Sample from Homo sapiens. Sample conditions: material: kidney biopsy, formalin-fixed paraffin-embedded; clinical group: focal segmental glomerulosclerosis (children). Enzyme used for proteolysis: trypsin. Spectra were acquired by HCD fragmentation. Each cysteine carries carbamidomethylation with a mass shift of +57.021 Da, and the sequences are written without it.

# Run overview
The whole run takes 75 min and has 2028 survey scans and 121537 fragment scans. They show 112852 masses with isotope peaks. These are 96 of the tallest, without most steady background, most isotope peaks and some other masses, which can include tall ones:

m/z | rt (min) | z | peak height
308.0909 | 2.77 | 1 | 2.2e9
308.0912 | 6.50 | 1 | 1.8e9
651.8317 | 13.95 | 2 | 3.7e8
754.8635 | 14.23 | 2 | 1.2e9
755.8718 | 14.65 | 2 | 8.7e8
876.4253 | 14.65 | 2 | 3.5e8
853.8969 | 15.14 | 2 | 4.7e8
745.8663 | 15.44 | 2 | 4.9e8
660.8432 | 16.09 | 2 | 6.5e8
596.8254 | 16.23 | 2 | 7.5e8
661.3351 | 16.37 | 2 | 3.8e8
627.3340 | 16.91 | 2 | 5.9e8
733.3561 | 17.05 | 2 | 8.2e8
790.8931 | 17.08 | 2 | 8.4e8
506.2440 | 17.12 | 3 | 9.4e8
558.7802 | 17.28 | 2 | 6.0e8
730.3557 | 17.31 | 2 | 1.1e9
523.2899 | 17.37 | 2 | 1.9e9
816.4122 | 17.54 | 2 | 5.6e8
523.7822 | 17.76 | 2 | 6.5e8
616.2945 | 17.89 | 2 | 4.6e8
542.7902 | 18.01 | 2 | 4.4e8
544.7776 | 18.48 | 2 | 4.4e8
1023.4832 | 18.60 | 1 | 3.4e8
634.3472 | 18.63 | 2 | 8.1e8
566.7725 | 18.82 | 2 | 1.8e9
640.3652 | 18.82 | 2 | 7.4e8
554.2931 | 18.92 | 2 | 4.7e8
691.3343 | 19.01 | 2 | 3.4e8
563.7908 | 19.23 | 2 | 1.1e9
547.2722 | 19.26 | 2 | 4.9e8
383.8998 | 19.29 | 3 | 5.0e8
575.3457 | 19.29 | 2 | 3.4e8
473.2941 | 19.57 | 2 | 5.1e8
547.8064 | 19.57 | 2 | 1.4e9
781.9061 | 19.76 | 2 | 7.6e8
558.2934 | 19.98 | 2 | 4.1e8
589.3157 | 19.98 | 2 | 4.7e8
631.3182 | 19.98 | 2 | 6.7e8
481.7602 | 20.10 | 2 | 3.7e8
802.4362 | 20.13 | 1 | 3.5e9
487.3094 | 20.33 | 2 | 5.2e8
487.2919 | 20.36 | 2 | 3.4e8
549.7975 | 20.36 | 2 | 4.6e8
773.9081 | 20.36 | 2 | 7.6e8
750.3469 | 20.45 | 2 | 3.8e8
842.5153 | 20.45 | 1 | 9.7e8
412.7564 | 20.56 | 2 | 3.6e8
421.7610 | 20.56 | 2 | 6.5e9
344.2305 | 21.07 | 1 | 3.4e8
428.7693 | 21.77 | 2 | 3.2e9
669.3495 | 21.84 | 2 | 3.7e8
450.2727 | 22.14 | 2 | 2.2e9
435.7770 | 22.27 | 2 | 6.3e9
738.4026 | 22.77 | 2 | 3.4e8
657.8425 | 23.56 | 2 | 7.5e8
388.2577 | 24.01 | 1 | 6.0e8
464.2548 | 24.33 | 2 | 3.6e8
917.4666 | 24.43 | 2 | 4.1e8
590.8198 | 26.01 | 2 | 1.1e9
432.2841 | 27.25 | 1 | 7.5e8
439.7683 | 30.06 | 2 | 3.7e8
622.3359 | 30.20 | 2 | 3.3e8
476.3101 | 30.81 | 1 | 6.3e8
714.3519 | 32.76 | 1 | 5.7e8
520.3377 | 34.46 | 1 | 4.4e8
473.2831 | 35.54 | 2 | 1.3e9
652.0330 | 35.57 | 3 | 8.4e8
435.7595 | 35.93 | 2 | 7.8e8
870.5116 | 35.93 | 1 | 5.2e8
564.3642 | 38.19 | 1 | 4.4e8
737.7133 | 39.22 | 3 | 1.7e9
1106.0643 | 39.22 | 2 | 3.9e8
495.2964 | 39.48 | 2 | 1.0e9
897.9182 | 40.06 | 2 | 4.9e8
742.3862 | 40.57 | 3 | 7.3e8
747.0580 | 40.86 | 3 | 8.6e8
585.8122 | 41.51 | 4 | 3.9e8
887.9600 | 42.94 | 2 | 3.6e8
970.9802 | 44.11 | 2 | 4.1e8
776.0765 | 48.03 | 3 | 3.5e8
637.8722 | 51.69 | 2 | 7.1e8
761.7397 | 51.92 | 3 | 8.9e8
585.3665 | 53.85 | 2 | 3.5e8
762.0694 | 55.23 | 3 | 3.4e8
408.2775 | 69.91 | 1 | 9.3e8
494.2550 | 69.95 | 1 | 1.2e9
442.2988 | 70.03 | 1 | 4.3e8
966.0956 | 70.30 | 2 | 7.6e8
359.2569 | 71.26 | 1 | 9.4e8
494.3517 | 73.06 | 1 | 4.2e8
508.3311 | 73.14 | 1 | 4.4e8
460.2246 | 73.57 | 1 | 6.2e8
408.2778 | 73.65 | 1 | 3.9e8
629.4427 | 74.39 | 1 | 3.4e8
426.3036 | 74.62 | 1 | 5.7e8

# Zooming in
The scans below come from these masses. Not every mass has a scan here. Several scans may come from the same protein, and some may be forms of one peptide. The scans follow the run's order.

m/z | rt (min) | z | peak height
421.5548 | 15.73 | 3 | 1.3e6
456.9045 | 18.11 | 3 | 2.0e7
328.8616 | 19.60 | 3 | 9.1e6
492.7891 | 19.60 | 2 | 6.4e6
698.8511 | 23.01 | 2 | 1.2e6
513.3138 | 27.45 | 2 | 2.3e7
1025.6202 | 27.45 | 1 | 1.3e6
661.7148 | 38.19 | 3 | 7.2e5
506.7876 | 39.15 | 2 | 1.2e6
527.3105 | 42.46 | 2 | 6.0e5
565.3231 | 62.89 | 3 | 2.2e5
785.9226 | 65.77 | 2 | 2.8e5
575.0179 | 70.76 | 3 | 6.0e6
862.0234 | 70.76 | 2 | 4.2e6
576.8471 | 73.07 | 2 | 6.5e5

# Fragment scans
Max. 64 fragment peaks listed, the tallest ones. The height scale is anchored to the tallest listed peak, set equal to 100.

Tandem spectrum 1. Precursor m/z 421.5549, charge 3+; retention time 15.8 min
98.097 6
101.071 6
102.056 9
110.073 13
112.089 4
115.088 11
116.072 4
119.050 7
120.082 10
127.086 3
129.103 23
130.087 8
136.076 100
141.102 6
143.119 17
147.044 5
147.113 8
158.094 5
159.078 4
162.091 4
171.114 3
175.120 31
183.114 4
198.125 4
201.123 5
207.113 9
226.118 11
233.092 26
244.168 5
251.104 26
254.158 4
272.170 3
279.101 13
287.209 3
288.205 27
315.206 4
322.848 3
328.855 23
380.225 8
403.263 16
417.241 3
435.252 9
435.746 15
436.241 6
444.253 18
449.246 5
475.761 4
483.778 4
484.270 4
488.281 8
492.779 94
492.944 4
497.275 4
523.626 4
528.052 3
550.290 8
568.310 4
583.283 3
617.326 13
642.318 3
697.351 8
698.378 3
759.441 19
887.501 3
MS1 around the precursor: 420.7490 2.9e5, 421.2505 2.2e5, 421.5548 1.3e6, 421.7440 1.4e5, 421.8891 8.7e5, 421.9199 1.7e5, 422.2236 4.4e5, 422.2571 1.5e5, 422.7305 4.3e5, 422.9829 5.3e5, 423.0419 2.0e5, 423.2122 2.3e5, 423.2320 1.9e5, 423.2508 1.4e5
Interpretation: YDPQK[Methyl]EAELR
Posterior probability: 90%
Ion assignments:
mz,ion
101.071,imm(Q)
102.056,imm(E)
112.089,imm(R-NH3)
136.076,imm(Y)
158.094,y1-NH3
175.120,y1
198.125,internal-PQ-CO
226.118,internal-PQ
251.104,a2
279.101,b2
288.205,y2
328.855,y8+++
380.225,y6++
417.241,y3
435.252,y7-H2O++
435.746,y7-NH3++
444.253,y7++
483.778,y8-H2O++
484.270,y8-NH3++
488.281,y4
492.779,y8++
497.275,internal-PQK[Methyl]E
550.290,y9++
568.310,internal-PQK[Methyl]EA
617.326,y5
697.351,internal-PQK[Methyl]EAE
759.441,y6
887.501,y7

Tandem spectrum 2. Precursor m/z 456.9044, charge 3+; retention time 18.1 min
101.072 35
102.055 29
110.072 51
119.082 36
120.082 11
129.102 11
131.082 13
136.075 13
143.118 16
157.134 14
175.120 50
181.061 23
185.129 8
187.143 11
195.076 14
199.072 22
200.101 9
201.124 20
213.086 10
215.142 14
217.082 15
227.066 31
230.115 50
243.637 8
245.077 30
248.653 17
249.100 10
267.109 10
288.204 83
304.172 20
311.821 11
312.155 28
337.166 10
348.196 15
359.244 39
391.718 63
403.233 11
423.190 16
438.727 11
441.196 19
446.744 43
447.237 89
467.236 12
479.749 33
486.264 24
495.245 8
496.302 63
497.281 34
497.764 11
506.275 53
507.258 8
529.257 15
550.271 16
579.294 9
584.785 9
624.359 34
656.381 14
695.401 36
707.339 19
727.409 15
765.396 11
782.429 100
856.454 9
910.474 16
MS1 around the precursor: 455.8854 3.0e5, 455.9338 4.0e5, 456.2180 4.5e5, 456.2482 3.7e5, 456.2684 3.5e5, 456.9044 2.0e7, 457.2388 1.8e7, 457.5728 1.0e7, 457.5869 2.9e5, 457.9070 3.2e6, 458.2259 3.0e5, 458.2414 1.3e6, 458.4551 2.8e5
Interpretation: EDITQSAQHALR
Posterior probability: 99%
Ion assignments:
mz,ion
101.072,imm(Q)
102.055,a1
110.072,imm(H)
157.134,internal-AL-CO
175.120,y1
185.129,internal-AL
187.143,internal-IT-CO
215.142,internal-IT
217.082,a2
227.066,b2-H2O
230.115,internal-TQ
245.077,b2
248.653,y4++
288.204,y2
304.172,y5-NH3++
348.196,y6++
359.244,y3
391.718,y7++
441.196,b4-H2O
446.744,y8-H2O++
447.237,y8-NH3++
496.302,y4
497.764,y9-NH3++
506.275,y9++
624.359,y5
695.401,y6
765.396,y7-NH3
782.429,y7
910.474,y8

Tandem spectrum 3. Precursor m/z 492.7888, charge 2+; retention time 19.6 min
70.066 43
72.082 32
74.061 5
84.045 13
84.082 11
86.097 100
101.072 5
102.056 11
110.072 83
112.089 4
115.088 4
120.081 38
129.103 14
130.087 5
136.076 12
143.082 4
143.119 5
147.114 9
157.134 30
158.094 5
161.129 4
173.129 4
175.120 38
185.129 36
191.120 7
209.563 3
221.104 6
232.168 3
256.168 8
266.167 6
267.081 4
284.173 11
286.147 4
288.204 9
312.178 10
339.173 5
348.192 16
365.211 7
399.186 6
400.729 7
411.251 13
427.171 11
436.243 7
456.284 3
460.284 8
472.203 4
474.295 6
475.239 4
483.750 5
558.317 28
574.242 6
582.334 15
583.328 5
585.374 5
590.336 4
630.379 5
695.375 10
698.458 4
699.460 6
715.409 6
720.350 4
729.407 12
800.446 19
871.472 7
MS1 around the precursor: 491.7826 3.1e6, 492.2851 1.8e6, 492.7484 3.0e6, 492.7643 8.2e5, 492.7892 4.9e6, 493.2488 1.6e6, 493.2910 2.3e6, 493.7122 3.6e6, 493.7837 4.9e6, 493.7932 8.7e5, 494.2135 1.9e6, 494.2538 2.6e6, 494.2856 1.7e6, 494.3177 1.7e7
Interpretation: LAAFGQLHK
Posterior probability: 99%
Ion assignments:
mz,ion
84.045,imm(Q-NH3)
84.082,imm(K-NH3)
86.097,imm(L/I)
101.072,imm(Q)
110.072,imm(H)
115.088,internal-AA-CO
120.081,imm(F)
129.103,y1-H2O
130.087,y1-NH3
143.082,internal-AA
147.114,y1
157.134,a2
185.129,b2
256.168,b3
284.173,y2
365.211,y6++
400.729,y7++
436.243,y8++
582.334,y5
729.407,y6
800.446,y7
871.472,y8

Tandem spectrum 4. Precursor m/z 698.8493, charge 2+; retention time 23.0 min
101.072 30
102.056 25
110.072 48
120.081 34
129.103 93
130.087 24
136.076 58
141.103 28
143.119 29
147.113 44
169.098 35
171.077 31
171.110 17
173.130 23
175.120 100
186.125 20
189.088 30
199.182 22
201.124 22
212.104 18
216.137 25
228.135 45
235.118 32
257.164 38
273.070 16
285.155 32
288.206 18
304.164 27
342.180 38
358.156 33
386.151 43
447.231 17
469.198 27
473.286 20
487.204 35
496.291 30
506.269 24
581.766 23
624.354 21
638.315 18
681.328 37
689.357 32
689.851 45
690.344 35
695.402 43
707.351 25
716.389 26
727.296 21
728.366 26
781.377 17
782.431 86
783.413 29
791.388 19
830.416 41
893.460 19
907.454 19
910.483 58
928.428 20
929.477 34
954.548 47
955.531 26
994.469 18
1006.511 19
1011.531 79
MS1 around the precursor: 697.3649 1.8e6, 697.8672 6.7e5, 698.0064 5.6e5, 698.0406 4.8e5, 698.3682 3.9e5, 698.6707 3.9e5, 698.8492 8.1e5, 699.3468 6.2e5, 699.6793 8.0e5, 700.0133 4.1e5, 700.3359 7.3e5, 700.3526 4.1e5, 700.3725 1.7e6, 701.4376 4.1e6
Against scan 2, the neutral mass is about 27.99 Da heavier. The peaks in common include scan 2's y1, y2, y4, y5, y6, y7, y8 and y9++. Shifted by that mass: that scan's b2 to 273.070.
Interpretation: [Formyl]-EDITQSAQHALR
Posterior probability: 90%
Ion assignments:
mz,ion
101.072,imm(Q)
102.056,imm(E)
110.072,imm(H)
175.120,y1
273.070,b2
288.206,y2
358.156,a3
386.151,b3
447.231,y8-NH3++
469.198,b4-H2O
487.204,b4
496.291,y4
506.269,y9++
624.354,y5
689.851,p-H2O++
690.344,p-NH3++
695.402,y6
782.431,y7
893.460,y8-NH3
910.483,y8
1011.531,y9

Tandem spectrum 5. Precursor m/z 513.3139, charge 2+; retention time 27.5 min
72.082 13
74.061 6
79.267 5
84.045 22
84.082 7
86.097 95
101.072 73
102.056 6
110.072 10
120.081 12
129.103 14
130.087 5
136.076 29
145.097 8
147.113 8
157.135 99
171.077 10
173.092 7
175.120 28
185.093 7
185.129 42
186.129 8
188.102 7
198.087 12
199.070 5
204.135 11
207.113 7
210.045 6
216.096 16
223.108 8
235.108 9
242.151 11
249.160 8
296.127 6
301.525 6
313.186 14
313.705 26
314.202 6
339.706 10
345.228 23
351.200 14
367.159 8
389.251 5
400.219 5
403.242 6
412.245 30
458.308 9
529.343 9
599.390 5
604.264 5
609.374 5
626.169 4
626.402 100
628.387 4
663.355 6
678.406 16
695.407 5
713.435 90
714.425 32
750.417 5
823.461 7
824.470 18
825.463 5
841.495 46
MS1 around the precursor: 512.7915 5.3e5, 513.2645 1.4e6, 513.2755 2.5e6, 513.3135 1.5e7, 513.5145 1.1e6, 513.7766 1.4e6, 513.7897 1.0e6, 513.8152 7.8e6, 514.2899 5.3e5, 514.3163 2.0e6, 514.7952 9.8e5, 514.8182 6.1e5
Interpretation: ALQSPALGLR
Posterior probability: 99%
Ion assignments:
mz,ion
84.045,imm(Q-NH3)
86.097,imm(L/I)
101.072,imm(Q)
157.135,a2
175.120,y1
185.093,internal-SP
185.129,b2
242.151,internal-LQ
313.186,b3
313.705,y6++
345.228,y3
400.219,b4
412.245,y8-H2O++
458.308,y4
529.343,y5
609.374,y6-NH3
626.402,y6
713.435,y7
824.470,y8-NH3
841.495,y8

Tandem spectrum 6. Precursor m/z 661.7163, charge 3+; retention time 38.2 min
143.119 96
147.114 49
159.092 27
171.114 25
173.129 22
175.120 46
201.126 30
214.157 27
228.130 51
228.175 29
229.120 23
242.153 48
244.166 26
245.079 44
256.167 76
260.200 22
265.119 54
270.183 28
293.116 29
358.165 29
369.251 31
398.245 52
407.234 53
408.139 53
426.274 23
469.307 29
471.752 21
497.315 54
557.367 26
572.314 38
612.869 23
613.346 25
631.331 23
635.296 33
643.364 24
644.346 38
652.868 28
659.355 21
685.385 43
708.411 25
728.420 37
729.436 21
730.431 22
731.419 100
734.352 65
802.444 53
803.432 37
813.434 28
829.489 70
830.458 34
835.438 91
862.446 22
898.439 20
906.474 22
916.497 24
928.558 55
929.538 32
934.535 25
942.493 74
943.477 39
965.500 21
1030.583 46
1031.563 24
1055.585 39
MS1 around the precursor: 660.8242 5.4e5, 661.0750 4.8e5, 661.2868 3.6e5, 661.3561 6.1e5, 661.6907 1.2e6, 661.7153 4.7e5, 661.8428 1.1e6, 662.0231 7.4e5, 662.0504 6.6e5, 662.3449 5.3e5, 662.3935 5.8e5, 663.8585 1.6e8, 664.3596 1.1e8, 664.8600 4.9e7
Interpretation: SK[Methyl]VDQIQEIVTGNPTVIK
Posterior probability: 70%
Other contenders: SKVD[Methyl]QIQEIVTGNPTVIK - 15%; another sequence or form - 15%
The peaks do not settle the modification site.
Ion assignments, assuming the first:
mz,ion
147.114,y1
260.200,y2
270.183,y5-H2O++
407.234,b7++
471.752,b8++
557.367,y5
572.314,b5
685.385,b6
728.420,y7
813.434,b7
829.489,y8
928.558,y9
942.493,b8
1055.585,b9

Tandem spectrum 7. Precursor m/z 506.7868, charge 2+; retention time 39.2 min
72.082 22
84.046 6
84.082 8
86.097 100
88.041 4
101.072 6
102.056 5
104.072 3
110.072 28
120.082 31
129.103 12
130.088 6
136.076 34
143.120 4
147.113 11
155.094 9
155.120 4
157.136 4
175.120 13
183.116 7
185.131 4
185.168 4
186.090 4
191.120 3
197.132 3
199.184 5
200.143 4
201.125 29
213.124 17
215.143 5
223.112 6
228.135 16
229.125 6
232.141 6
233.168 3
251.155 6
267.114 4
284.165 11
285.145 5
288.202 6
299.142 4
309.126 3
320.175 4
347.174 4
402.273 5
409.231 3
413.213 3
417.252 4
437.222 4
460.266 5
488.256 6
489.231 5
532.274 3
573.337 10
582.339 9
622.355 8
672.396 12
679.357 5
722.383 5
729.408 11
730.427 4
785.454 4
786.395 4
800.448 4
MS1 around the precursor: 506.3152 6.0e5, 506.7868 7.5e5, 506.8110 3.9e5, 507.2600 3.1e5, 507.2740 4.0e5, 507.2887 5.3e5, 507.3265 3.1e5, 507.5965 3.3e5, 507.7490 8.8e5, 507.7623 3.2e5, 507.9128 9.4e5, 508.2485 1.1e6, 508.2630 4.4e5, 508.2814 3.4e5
Against scan 3, the neutral mass is about 28.00 Da heavier. Shared peaks include that scan's y1, y5, y6 and y7. Moved by the same mass: scan 3's b2 to 213.124, b3 to 284.165.
Interpretation: [Formyl]-LAAFGQLHK
Posterior probability: 85%
Other contenders: another sequence or form - 15%
Ion assignments:
mz,ion
84.046,imm(Q-NH3)
84.082,imm(K-NH3)
86.097,imm(L/I)
101.072,imm(Q)
110.072,imm(H)
120.082,imm(F)
129.103,y1-H2O
130.088,y1-NH3
147.113,y1
185.131,a2
186.090,internal-GQ
213.124,b2
284.165,b3
347.174,internal-AAFG
488.256,b5
582.339,y5
729.408,y6
800.448,y7

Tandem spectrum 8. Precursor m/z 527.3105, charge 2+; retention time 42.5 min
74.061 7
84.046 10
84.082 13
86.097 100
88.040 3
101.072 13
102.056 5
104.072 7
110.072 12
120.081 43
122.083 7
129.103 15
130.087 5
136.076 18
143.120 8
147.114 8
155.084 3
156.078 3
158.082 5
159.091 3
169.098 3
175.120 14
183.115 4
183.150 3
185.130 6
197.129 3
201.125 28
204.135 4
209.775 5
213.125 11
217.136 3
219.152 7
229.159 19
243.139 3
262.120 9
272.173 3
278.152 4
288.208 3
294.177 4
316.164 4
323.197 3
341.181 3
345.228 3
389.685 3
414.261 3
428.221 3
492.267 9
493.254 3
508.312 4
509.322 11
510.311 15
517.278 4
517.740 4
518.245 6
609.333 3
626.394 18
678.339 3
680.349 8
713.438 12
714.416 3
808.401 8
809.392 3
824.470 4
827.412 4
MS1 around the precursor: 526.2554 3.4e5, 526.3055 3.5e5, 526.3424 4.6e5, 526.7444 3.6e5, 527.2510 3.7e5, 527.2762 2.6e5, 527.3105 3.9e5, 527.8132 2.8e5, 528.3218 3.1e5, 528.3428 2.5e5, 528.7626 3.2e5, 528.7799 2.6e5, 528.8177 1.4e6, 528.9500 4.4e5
Against scan 5, the neutral mass is about 27.99 Da heavier. The peaks in common include that scan's y1, y3, y6 and y7. Moved by the same mass: that scan's b2 to 213.125, b3 to 341.181, b4 to 428.221.
Interpretation: [Formyl]-ALQSPALGLR
Posterior probability: 90%
Ion assignments:
mz,ion
84.046,imm(Q-NH3)
86.097,imm(L/I)
101.072,imm(Q)
175.120,y1
185.130,a2
213.125,b2
288.208,y2
341.181,b3
345.228,y3
428.221,b4
626.394,y6
713.438,y7
824.470,y8-NH3

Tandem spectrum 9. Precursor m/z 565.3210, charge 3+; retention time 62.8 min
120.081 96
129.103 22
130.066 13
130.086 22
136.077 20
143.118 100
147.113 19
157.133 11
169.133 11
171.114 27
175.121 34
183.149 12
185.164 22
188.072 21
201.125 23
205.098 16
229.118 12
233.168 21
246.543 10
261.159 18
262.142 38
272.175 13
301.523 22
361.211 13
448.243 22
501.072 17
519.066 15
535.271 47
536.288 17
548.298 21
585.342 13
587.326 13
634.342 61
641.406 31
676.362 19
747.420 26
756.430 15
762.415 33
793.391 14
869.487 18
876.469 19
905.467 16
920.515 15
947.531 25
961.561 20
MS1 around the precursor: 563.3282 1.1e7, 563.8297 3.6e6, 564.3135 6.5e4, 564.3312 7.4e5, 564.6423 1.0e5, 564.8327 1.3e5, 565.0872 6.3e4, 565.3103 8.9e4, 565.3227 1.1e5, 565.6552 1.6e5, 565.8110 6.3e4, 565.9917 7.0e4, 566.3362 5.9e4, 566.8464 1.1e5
Interpretation: not identified

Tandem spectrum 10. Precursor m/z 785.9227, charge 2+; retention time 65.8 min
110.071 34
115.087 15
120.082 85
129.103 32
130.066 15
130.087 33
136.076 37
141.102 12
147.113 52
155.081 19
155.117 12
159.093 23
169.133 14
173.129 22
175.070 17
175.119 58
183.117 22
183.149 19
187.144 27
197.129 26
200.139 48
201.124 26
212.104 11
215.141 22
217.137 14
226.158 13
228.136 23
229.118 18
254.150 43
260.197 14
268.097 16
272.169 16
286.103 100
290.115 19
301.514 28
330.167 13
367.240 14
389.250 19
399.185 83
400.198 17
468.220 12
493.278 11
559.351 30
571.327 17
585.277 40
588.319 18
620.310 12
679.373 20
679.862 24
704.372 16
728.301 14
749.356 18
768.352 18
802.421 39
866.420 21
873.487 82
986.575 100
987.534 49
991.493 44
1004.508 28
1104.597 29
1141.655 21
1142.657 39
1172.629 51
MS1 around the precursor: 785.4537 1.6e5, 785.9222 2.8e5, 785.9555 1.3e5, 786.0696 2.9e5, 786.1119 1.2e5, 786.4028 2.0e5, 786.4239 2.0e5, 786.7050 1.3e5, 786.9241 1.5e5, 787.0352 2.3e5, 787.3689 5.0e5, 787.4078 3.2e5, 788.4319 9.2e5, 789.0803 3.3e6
Interpretation: [Formyl]-EQLWLANEGLITR
Posterior probability: 90%
Ion assignments:
mz,ion
159.093,imm(W)
175.119,y1
268.097,b2-H2O
286.103,b2
389.250,y3
399.185,b3
559.351,y5
585.277,b4
866.420,b7-NH3
873.487,y8
986.575,y9
1172.629,y10

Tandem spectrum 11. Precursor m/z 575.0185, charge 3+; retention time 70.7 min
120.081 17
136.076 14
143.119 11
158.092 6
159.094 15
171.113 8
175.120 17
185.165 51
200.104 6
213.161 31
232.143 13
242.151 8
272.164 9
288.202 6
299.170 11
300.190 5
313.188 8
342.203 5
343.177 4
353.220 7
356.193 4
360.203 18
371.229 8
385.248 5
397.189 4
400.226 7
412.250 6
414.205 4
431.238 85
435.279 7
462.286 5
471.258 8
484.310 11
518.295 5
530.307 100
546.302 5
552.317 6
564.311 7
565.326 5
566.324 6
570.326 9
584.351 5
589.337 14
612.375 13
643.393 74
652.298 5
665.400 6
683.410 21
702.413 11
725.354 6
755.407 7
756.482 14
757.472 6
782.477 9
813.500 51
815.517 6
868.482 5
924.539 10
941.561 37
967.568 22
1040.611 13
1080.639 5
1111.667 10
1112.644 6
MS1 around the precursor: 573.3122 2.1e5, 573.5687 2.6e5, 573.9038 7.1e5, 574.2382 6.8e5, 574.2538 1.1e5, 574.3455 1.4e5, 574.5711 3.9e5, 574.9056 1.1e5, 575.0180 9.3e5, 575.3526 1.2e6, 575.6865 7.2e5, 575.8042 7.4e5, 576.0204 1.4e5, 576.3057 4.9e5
Interpretation: VLSALQAVQGLLVAQGR
Posterior probability: 99%
Ion assignments:
mz,ion
143.119,internal-AV-CO
158.092,y1-NH3
171.113,internal-AV
175.120,y1
185.165,a2
200.104,internal-QA
213.161,b2
232.143,y2
242.151,internal-LQ
272.164,internal-LSA
300.190,b3
313.188,internal-ALQ
343.177,y3-NH3
353.220,b4-H2O
356.193,internal-AVQG
360.203,y3
371.229,b4
385.248,internal-LSAL
414.205,y4-NH3
431.238,y4
484.310,b5
530.307,y5
612.375,b6
643.393,y6
665.400,b7-H2O
683.410,b7
756.482,y7
782.477,b8
813.500,y8
924.539,y9-NH3
941.561,y9
967.568,b10
1040.611,y10
1080.639,b11
1111.667,y11

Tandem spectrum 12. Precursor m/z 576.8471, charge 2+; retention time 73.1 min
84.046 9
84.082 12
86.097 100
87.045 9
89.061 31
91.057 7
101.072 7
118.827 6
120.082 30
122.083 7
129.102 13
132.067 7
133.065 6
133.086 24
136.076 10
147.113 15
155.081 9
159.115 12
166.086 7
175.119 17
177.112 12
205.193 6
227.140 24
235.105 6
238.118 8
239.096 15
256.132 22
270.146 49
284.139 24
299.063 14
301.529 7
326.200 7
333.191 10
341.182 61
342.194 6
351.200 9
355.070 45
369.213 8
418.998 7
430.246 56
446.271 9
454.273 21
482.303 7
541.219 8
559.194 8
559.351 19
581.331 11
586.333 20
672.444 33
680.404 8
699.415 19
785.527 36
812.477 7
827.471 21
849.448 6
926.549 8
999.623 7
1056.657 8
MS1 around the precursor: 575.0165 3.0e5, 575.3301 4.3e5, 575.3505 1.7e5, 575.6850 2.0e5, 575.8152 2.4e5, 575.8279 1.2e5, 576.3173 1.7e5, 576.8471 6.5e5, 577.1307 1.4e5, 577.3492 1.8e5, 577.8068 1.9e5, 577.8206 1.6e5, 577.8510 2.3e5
Interpretation: [Formyl]-LQAILGVPWK
Posterior probability: 90%
Ion assignments:
mz,ion
84.046,imm(Q-NH3)
84.082,imm(K-NH3)
86.097,imm(L/I)
101.072,imm(Q)
129.102,y1-H2O
147.113,y1
270.146,b2
333.191,y2
341.182,b3
430.246,y3
454.273,b4
586.333,y5
699.415,y6

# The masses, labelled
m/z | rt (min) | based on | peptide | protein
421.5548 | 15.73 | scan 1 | YDPQK[Methyl]EAELR | CNN2
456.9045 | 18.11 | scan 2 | EDITQSAQHALR | ILF3
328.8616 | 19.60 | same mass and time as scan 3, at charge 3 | LAAFGQLHK | ILF3
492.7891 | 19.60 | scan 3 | LAAFGQLHK | ILF3
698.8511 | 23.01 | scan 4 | [Formyl]-EDITQSAQHALR | ILF3
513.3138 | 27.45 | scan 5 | ALQSPALGLR | IQGAP1
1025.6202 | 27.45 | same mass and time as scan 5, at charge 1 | ALQSPALGLR | IQGAP1
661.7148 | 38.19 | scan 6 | SK[Methyl]VDQIQEIVTGNPTVIK (site uncertain) | IQGAP1
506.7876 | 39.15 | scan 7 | [Formyl]-LAAFGQLHK | ILF3
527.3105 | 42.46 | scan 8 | [Formyl]-ALQSPALGLR | IQGAP1
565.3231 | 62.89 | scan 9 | unlabelled | -
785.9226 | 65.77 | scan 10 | [Formyl]-EQLWLANEGLITR | IQGAP1
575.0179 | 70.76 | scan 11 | VLSALQAVQGLLVAQGR | AGT
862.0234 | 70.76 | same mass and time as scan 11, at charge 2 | VLSALQAVQGLLVAQGR | AGT
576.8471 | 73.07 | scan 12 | [Formyl]-LQAILGVPWK | AGT

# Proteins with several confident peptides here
- Scans 2, 3, 4 and 7: 2 peptides of Interleukin enhancer-binding factor 3 (ILF3, Q12906). These scans cover residues 312-332 of its 894 residues.
- Scans 5, 6, 8 and 10: 3 peptides of Ras GTPase-activating-like protein IQGAP1 (IQGAP1, P46940). These scans cover residues 327-336, 739-751 and 1036-1053 of its 1657 residues.
- Scans 11 and 12: 2 peptides of Angiotensinogen (AGT, P01019). These scans cover residues 149-158 and 171-187 of its 476 residues.